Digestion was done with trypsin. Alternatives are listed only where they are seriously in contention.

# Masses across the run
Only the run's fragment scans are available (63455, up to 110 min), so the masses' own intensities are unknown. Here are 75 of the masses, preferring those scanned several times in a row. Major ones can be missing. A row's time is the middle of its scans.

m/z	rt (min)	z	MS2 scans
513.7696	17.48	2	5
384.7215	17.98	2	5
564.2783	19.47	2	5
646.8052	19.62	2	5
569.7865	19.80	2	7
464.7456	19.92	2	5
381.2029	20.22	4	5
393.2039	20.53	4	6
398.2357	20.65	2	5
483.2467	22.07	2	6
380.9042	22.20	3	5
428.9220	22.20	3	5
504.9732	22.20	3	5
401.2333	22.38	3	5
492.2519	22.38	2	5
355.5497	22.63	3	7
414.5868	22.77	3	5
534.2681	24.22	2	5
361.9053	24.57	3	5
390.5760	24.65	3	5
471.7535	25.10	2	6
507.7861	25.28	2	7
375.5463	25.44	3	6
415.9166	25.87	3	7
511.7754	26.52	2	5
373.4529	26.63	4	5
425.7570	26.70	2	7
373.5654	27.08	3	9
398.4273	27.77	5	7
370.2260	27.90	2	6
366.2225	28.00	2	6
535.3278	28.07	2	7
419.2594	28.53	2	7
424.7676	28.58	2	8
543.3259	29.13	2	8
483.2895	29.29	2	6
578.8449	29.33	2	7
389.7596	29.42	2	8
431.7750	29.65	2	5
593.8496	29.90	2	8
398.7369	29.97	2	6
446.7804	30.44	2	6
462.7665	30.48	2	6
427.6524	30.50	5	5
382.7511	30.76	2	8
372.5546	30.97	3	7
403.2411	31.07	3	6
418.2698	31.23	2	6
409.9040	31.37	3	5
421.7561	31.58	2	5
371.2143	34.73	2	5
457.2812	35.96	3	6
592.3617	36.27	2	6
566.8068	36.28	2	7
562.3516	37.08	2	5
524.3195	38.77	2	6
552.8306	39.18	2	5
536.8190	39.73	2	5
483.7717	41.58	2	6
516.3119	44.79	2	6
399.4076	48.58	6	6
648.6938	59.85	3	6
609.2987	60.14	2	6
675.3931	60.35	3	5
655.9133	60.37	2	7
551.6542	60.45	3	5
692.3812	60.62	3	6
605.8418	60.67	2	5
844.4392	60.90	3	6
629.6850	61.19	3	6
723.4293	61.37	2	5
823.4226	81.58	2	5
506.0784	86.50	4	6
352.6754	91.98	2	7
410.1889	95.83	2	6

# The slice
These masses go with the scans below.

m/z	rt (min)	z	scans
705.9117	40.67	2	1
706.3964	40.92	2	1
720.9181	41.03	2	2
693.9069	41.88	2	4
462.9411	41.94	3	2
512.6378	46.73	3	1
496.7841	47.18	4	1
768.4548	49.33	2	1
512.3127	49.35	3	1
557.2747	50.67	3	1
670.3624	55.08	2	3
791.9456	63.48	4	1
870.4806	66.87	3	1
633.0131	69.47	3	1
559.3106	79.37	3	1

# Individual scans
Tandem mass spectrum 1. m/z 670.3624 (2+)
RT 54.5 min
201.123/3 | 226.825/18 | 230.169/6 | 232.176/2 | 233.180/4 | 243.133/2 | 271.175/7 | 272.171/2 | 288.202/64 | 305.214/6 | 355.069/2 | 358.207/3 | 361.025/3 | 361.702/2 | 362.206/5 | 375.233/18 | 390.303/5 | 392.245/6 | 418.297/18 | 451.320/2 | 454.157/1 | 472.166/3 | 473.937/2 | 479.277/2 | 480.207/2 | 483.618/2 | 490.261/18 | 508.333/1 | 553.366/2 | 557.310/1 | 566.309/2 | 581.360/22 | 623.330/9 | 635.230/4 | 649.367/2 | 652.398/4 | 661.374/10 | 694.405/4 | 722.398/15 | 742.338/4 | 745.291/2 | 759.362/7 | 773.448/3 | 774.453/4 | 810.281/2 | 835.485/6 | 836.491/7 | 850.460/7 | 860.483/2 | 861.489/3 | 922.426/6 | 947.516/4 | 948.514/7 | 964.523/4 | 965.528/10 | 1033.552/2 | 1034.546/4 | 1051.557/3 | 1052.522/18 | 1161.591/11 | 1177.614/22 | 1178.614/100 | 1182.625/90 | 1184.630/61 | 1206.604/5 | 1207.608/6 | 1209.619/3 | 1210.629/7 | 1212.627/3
Peak assignments: 288.20 = y2, 490.26 = y4, 759.36 = y7, 922.43 = y8, 418.30 = b1, 581.36 = b2, 850.46 = b5, 1052.52 = b7, 271.18 = y2-NH3, 742.34 = y7-NH3, 390.30 = a1, 553.37 = a2, 472.17 = internal PGDSD, 305.21 = whole tag
Peptide: (+304.21)-LYPGDSDIR - 0.50
Probably mixed in: (+304.21)-SSSGVLESIR (2+, m/z 669.88): 375.23 = y3, 479.28 = b2, 566.31 = b3, 623.33 = b4, 722.40 = b5, 773.45 = y7, 835.49 = b6, 860.48 = y8, 947.52 = y9, 964.52 = b7, 1051.56 = b8

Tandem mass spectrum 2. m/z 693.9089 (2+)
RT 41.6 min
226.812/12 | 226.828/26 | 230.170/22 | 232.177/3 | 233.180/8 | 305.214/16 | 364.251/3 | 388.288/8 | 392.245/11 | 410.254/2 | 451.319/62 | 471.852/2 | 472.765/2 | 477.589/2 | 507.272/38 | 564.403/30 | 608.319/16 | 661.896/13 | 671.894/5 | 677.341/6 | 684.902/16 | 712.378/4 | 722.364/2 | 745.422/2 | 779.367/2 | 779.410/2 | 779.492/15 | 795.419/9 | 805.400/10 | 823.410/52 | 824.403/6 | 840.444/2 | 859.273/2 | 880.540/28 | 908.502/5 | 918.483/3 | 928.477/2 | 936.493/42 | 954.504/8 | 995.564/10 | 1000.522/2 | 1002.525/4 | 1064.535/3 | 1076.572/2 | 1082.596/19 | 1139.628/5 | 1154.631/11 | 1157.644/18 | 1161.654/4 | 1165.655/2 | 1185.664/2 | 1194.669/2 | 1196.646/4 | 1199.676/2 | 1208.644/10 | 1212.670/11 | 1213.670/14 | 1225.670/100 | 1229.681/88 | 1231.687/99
Peak assignments: 451.32 = y1, 564.40 = y2, 779.49 = y4, 880.54 = y5, 995.56 = y6, 392.25 = b1, 507.27 = b2, 608.32 = b3, 823.41 = b5, 936.49 = b6, 677.34 = b4-H2O, 805.40 = b5-H2O, 918.48 = b6-H2O, 364.25 = a1, 795.42 = a5, 908.50 = a6, 684.90 = parent-H2O^2, 305.21 = whole tag
Peptide: (+304.21)-SDTSQLK(+304.21) - 0.95

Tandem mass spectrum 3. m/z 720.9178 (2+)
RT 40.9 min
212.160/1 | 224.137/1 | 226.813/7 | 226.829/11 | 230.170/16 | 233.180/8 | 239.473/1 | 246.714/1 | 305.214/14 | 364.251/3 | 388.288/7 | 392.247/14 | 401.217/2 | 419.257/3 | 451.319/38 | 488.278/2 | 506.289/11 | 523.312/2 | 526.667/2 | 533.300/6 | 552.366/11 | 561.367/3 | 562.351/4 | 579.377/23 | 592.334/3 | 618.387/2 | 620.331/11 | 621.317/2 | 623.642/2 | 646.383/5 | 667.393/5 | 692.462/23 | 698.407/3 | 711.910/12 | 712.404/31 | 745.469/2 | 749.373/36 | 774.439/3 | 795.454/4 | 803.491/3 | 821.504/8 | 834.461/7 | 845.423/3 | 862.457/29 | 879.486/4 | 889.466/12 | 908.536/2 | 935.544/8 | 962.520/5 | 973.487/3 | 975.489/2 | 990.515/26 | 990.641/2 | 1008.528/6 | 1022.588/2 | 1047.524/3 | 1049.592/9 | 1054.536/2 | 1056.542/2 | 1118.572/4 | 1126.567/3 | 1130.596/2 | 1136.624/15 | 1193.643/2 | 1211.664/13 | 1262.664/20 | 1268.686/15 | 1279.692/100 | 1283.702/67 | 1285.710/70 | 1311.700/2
Peak assignments: 451.32 = y1, 579.38 = y2, 692.46 = y3, 821.50 = y4, 935.54 = y5, 1049.59 = y6, 392.25 = b1, 506.29 = b2, 620.33 = b3, 749.37 = b4, 862.46 = b5, 990.52 = b6, 561.37 = y2-H2O, 562.35 = y2-NH3, 803.49 = y4-H2O, 488.28 = b2-H2O, 845.42 = b5-NH3, 973.49 = b6-NH3, 364.25 = a1, 592.33 = a3, 834.46 = a5, 962.52 = a6, 711.91 = parent-H2O^2, 712.40 = parent-NH3^2, 305.21 = whole tag
Peptide: (+304.21)-SNNELQK(+304.21) - 0.90
Probably mixed in: (+304.21)-NNLQDTK(+304.21) (2+, m/z 720.92): 533.30 = b2, 552.37 = y2, 646.38 = b3, 667.39 = y3, 774.44 = b4, 795.45 = y4, 889.47 = b5, 908.54 = y5

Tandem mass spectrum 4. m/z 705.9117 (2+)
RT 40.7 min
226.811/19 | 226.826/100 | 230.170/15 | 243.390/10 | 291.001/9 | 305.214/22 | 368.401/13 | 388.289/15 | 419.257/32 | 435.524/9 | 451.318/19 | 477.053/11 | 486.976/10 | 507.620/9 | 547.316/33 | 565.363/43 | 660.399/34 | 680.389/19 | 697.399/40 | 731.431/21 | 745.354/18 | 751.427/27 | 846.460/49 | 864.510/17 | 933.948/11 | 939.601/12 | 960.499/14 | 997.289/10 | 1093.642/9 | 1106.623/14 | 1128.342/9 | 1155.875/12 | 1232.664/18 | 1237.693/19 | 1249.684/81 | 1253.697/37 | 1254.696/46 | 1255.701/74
Peak assignments: 451.32 = y1, 565.36 = y2, 680.39 = y3, 751.43 = y4, 864.51 = y5, 419.26 = b1, 547.32 = b2, 660.40 = b3, 731.43 = b4, 846.46 = b5, 960.50 = b6, 697.40 = parent-NH3^2, 305.21 = whole tag
Peptide: (+304.21)-NQLADNK(+304.21) - 0.99

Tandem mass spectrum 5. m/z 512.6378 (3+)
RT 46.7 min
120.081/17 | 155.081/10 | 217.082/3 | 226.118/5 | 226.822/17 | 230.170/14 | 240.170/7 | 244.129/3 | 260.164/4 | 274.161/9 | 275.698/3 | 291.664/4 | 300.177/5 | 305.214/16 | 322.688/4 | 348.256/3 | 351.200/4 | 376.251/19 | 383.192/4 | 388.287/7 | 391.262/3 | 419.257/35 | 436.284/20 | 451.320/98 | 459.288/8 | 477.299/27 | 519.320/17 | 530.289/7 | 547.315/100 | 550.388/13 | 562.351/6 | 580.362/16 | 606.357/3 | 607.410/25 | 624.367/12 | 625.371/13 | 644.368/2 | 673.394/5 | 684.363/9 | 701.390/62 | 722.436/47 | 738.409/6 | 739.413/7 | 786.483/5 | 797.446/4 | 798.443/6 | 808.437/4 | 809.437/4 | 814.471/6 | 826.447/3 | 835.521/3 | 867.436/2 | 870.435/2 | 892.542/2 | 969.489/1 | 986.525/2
Peak assignments: 451.32 = y1, 550.39 = y2, 275.70 = y2^2, 607.41 = y3, 722.44 = y4, 835.52 = y5, 892.54 = y6, 419.26 = b1, 547.32 = b2, 644.37 = b3, 701.39 = b4, 814.47 = b5, 986.53 = b7, 530.29 = b2-NH3, 684.36 = b4-NH3, 797.45 = b5-NH3, 969.49 = b7-NH3, 391.26 = a1, 519.32 = a2, 673.39 = a4, 786.48 = a5, 155.08 = internal PG, 226.12 = internal QP, 383.19 = internal PGIN(+0.98), 305.21 = whole tag
Peptide: (+304.21)-NQPGIN(+0.98)GVK(+304.21) - 0.99

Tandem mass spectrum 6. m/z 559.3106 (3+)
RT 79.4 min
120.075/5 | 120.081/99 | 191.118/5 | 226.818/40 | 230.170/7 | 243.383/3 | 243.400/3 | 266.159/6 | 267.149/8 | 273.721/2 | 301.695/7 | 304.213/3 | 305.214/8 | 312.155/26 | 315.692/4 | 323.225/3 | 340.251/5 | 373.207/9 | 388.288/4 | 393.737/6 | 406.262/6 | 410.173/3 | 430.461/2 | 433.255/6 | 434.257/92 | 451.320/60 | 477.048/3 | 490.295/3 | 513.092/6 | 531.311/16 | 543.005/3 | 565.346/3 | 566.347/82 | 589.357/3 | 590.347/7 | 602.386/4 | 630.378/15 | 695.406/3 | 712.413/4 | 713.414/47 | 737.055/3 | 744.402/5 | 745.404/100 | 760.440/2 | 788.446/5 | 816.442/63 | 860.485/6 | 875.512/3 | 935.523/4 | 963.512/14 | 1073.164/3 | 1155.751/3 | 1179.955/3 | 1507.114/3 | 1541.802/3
Peak assignments: 451.32 = y1, 566.35 = y2, 713.41 = y3, 860.49 = y4, 434.26 = b1, 531.31 = b2, 630.38 = b3, 745.40 = b4, 816.44 = b5, 963.51 = b6, 695.41 = y3-H2O, 406.26 = a1, 602.39 = a3, 788.45 = a5, 312.16 = internal PVD, 410.17 = internal FFD, 120.08 = imm. F, 305.21 = whole tag
Peptide: (+304.21)-EPVDAFFDK(+304.21) - 0.99

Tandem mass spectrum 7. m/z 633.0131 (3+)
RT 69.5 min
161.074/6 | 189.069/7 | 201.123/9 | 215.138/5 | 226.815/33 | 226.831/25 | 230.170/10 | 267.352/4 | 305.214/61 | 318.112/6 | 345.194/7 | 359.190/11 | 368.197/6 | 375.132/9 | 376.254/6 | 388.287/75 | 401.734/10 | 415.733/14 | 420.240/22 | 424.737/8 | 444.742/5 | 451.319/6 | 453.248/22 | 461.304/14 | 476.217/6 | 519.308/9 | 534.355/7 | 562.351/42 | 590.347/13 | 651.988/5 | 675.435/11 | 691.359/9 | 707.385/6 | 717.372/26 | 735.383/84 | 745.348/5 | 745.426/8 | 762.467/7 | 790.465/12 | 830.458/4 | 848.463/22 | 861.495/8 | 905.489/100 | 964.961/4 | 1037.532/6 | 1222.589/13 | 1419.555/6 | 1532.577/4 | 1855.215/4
Peak assignments: 451.32 = y1, 562.35 = y2, 675.44 = y3, 790.47 = y4, 861.50 = y5, 420.24 = b1, 519.31 = b2, 735.38 = b4, 848.46 = b5, 905.49 = b6, 1222.59 = b9, 717.37 = b4-H2O, 830.46 = b5-H2O, 707.39 = a4, 161.07 = internal GM-CO, 189.07 = internal GM, 215.14 = internal TL, 318.11 = internal MAD, 375.13 = internal GMAD, 305.21 = whole tag
Peptide: (+304.21)-DVDTLGMADIE(-18.01)K(+304.21) - 0.90

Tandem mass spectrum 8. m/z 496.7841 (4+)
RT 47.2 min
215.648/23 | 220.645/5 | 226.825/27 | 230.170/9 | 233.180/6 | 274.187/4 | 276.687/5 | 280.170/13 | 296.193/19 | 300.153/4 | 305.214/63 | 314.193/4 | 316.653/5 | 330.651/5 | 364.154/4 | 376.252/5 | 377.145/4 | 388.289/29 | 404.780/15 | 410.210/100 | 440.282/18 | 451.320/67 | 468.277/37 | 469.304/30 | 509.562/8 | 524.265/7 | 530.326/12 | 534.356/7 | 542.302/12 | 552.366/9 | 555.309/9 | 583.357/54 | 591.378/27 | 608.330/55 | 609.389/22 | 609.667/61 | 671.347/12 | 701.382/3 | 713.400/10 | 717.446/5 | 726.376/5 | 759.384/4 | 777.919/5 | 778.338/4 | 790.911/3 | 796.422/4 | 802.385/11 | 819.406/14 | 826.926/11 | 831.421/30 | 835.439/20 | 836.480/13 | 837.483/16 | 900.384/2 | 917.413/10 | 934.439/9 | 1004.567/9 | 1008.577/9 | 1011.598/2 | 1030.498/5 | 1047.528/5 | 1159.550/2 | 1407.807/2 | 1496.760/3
Peak assignments: 215.65 = y3^2, 280.17 = y4^2, 819.41 = y6, 410.21 = y6^2, 934.44 = y7, 1047.53 = y8, 524.27 = y8^2, 376.25 = b1, 404.78 = b2^2, 469.30 = b3^2, 583.36 = b5^2, 713.40 = b7^2, 777.92 = b8^2, 314.19 = y2-NH3, 542.30 = y4-NH3, 671.35 = y5-NH3, 802.39 = y6-NH3, 917.41 = y7-NH3, 1030.50 = y8-NH3, 1159.55 = y9-NH3, 796.42 = y10-NH3^2, 305.21 = whole tag
Peptide: (+304.21)-AK(+304.21)EIDMEEVRR - 0.99

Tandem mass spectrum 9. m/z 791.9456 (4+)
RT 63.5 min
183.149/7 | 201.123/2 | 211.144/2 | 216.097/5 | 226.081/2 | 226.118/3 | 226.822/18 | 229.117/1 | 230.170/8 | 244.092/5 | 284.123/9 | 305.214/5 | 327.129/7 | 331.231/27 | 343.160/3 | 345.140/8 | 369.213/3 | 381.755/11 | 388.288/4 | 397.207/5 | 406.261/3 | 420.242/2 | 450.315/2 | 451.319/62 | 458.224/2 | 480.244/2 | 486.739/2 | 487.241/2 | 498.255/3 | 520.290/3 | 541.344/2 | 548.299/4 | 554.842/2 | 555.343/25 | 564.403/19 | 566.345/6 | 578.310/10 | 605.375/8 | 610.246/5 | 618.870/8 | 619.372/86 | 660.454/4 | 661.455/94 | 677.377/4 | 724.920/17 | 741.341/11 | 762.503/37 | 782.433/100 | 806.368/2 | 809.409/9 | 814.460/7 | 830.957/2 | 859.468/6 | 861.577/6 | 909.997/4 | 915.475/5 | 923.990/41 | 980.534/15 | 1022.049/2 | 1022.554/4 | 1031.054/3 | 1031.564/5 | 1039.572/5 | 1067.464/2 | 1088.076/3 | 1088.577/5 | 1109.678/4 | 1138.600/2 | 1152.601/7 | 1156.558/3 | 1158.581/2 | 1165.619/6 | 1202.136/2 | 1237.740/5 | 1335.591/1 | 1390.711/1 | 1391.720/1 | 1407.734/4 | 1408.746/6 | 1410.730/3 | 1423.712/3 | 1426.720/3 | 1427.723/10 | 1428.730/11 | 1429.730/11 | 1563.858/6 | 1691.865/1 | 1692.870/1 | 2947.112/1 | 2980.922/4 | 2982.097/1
Peak assignments: 451.32 = y1, 564.40 = y2, 661.46 = y3, 331.23 = y3^2, 762.50 = y4, 381.76 = y4^2, 861.58 = y5, 406.26 = b1, 578.31 = b3, 677.38 = b4, 1109.68 = b5, 555.34 = b5^2, 1237.74 = b6, 619.37 = b6^2, 724.92 = b8^2, 1563.86 = b9, 782.43 = b9^2, 830.96 = b10^2, 859.47 = b11^2, 923.99 = b12^2, 980.53 = b13^2, 1031.05 = b14^2, 1088.08 = b15^2, 1152.60 = b16^2, 1202.14 = b17^2, 915.48 = b12-NH3^2, 1022.05 = b14-H2O^2, 183.15 = internal PI-CO, 201.12 = internal VT, 211.14 = internal PI, 216.10 = internal TN, 226.08 = internal NE-H2O, 226.12 = internal QP, 229.12 = internal EV, 244.09 = internal NE, 284.12 = internal PGE, 327.13 = internal PND, 343.16 = internal NEV, 345.14 = internal TNE, 397.21 = internal PGEI, 458.22 = internal EITN, 498.26 = internal PGEIT, 610.25 = internal PNDPGE, 305.21 = whole tag, 1022.55 = b14-H2O^2 M+1, 1031.56 = b14^2 M+1, 1088.58 = b15^2 M+1
Peptide: (+304.21)-TGDVK(+304.21)QPNDPGEITNEVTPIK(+304.21) - 0.99

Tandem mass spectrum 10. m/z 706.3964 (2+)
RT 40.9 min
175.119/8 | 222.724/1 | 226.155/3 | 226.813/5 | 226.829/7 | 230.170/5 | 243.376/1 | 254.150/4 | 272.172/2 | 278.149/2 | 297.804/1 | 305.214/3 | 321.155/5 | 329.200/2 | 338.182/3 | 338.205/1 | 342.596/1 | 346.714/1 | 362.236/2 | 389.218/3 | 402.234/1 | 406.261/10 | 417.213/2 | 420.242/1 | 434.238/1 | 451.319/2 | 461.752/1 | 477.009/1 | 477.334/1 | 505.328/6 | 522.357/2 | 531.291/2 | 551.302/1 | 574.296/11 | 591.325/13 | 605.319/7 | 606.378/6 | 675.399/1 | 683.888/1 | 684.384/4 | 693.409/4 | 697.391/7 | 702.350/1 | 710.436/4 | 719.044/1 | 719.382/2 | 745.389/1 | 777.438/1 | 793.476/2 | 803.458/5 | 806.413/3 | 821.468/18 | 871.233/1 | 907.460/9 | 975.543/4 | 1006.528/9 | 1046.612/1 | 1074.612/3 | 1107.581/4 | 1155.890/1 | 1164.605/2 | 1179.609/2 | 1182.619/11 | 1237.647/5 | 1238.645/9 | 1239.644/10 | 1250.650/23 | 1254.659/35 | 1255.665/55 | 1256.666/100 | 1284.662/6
Peak assignments: 175.12 = y1, 338.18 = y2, 591.33 = y5, 719.38 = y6, 806.41 = y7, 907.46 = y8, 1006.53 = y9, 406.26 = b1, 505.33 = b2, 606.38 = b3, 693.41 = b4, 821.47 = b5, 975.54 = b7, 1074.61 = b8, 321.16 = y2-NH3, 574.30 = y5-NH3, 702.35 = y6-NH3, 675.40 = b4-H2O, 803.46 = b5-H2O, 477.33 = a2, 793.48 = a5, 1046.61 = a8, 697.39 = parent-H2O^2, 254.15 = internal PGV, 417.21 = internal PGVY, 305.21 = whole tag
Peptide: (+304.21)-TVTSQPGVYR - 0.99

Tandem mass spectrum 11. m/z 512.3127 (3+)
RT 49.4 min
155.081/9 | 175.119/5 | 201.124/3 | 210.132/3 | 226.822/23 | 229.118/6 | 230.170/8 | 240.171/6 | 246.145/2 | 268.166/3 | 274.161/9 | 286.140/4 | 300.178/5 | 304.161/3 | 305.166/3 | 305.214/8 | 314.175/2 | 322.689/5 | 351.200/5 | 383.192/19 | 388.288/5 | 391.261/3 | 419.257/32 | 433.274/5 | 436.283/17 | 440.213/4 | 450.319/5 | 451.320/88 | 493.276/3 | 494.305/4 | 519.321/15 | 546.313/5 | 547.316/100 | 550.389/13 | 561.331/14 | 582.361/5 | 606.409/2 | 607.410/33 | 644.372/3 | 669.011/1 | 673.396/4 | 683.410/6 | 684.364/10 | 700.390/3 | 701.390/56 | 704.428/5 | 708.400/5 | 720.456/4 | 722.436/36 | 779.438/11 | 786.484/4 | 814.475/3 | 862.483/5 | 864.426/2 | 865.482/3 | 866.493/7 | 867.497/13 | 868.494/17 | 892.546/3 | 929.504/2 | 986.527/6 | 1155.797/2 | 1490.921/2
Compared with scan 5, this peptide measures about 0.98 Da lighter. The peaks in common include scan 5's b1, b2, b3, b4, b5, y1, y2 and y3.
Peak assignments: 451.32 = y1, 550.39 = y2, 607.41 = y3, 419.26 = b1, 547.32 = b2, 644.37 = b3, 701.39 = b4, 814.48 = b5, 704.43 = y4-NH3, 684.36 = b4-NH3, 391.26 = a1, 519.32 = a2, 673.40 = a4, 786.48 = a5, 155.08 = internal PG, 268.17 = internal PGI, 305.21 = whole tag
Peptide: (+304.21)-NQPGINGVK(+304.21) - 0.99

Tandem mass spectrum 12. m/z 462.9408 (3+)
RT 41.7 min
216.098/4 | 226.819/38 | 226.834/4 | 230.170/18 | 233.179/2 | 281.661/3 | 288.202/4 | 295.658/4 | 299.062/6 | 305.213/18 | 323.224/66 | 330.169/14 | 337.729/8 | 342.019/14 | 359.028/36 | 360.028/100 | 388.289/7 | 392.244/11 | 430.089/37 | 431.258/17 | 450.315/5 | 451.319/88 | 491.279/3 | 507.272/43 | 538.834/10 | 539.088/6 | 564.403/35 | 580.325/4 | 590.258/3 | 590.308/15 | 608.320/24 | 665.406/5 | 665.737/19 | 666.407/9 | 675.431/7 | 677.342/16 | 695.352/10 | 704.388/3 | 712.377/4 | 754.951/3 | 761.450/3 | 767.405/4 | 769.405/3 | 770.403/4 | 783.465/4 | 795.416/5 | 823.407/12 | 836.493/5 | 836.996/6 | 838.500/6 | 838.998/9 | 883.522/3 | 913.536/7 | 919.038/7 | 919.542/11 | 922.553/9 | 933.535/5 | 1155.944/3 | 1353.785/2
The same neutral mass as scan 2, in a different charge state and at about the same time. Shared peaks include that scan's b1, b2, b3, b5, y1 and y2.
Peak assignments: 451.32 = y1, 564.40 = y2, 392.24 = b1, 507.27 = b2, 608.32 = b3, 695.35 = b4, 823.41 = b5, 675.43 = y3-NH3, 590.31 = b3-H2O, 677.34 = b4-H2O, 580.33 = a3, 795.42 = a5, 305.21 = whole tag
Peptide: (+304.21)-SDTSQLK(+304.21) - 0.99

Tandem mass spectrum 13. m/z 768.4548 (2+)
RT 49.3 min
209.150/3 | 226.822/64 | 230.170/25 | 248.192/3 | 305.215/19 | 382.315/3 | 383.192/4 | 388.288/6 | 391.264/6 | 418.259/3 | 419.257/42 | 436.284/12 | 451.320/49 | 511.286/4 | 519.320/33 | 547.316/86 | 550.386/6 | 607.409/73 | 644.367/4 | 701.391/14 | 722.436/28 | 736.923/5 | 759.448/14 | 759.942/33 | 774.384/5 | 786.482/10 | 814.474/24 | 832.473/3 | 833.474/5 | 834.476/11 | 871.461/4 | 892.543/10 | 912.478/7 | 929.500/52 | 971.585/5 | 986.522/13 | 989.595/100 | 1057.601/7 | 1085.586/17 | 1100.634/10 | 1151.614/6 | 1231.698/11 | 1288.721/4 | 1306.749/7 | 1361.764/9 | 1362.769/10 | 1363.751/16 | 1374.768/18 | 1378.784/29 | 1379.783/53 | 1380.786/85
The same neutral mass as scan 5, in a different charge state, but 3 min later. Recurring here: that scan's b4, b5, b7, y1, y2, y3, y4 and y6.
Peak assignments: 451.32 = y1, 550.39 = y2, 607.41 = y3, 722.44 = y4, 892.54 = y6, 989.60 = y7, 419.26 = b1, 547.32 = b2, 644.37 = b3, 701.39 = b4, 814.47 = b5, 929.50 = b6, 986.52 = b7, 1085.59 = b8, 1100.63 = y8-NH3, 912.48 = b6-NH3, 391.26 = a1, 519.32 = a2, 786.48 = a5, 1057.60 = a8, 759.45 = parent-H2O^2, 759.94 = parent-NH3^2, 383.19 = internal PGIN(+0.98), 305.22 = whole tag
Peptide: (+304.21)-NQPGIN(+0.98)GVK(+304.21) - 0.99

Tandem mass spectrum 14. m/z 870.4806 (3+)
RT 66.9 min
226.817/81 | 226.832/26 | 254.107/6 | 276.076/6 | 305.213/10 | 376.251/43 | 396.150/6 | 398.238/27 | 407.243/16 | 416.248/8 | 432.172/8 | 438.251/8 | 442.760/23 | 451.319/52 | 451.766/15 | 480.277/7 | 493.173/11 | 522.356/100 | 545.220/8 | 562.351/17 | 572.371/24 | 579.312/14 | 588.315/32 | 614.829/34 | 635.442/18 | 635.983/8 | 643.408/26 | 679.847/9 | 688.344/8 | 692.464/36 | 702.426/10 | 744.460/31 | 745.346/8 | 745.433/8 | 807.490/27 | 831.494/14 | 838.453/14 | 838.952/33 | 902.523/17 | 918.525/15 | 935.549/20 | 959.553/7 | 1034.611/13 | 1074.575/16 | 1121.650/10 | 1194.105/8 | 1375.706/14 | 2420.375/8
Peak assignments: 451.32 = y1, 522.36 = y2, 635.44 = y3, 692.46 = y4, 807.49 = y5, 935.55 = y6, 1034.61 = y7, 1121.65 = y8, 376.25 = b1, 572.37 = b3, 643.41 = b4, 744.46 = b5, 831.49 = b6, 902.52 = b7, 959.55 = b8, 1074.58 = b9, 1375.71 = b12, 918.53 = y6-NH3, 305.21 = whole tag
Peptide: (+304.21)-APVATSAGDTAEISVQDGIAK(+304.21) - 0.99

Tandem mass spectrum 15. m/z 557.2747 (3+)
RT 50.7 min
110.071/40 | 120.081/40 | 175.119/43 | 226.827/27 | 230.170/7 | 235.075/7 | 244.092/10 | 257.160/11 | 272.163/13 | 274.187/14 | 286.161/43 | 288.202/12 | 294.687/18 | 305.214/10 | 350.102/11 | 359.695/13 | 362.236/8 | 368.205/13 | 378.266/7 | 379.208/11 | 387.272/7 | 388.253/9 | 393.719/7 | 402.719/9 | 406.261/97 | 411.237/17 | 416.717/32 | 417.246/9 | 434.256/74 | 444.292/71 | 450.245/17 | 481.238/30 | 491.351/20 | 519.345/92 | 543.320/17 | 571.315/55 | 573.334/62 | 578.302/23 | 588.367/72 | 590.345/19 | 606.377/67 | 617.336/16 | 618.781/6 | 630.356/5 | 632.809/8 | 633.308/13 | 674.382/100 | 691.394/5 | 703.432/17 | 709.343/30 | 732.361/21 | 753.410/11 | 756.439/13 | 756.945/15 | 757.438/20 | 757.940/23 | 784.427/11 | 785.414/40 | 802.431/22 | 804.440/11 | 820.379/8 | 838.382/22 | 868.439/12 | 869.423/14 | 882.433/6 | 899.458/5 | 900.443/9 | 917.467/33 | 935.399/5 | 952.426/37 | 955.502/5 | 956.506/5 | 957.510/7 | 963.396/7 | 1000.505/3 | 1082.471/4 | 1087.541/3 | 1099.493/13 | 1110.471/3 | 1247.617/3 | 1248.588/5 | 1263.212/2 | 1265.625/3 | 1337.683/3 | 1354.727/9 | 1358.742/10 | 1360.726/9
Peak assignments: 175.12 = y1, 379.21 = y3, 450.25 = y4, 578.30 = y5, 709.34 = y6, 838.38 = y7, 952.43 = y8, 1099.49 = y9, 618.78 = y10^2, 434.26 = b1, 571.32 = b2, 286.16 = b2^2, 359.70 = b3^2, 416.72 = b4^2, 481.24 = b5^2, 820.38 = y7-H2O, 935.40 = y8-NH3, 1082.47 = y9-NH3, 406.26 = a1, 543.32 = a2, 110.07 = imm. H, 120.08 = imm. F, 305.21 = whole tag
Peptide: (+304.21)-EHFNEMQAGFR - 0.99
Probably mixed in: (+304.21)-TISM(+15.99)DQTEGLVR (3+, m/z 557.30): 274.19 = y2, 387.27 = y3, 444.29 = y4, 519.35 = b2, 573.33 = y5, 606.38 = b3, 674.38 = y6, 753.41 = b4, 868.44 = b5, 917.47 = y8

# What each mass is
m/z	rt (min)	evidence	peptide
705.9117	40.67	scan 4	(+304.21)-NQLADNK(+304.21)
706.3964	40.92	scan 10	(+304.21)-TVTSQPGVYR
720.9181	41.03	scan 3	(+304.21)-SNNELQK(+304.21)
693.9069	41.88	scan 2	(+304.21)-SDTSQLK(+304.21)
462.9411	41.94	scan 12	(+304.21)-SDTSQLK(+304.21)
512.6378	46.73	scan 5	(+304.21)-NQPGIN(+0.98)GVK(+304.21)
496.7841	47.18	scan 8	(+304.21)-AK(+304.21)EIDMEEVRR
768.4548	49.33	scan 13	(+304.21)-NQPGIN(+0.98)GVK(+304.21)
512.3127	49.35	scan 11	(+304.21)-NQPGINGVK(+304.21)
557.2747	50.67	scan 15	(+304.21)-EHFNEMQAGFR
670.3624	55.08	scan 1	(+304.21)-LYPGDSDIR (uncertain)
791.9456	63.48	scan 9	(+304.21)-TGDVK(+304.21)QPNDPGEITNEVTPIK(+304.21)
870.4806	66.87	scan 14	(+304.21)-APVATSAGDTAEISVQDGIAK(+304.21)
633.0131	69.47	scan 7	(+304.21)-DVDTLGMADIE(-18.01)K(+304.21)
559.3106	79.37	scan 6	(+304.21)-EPVDAFFDK(+304.21)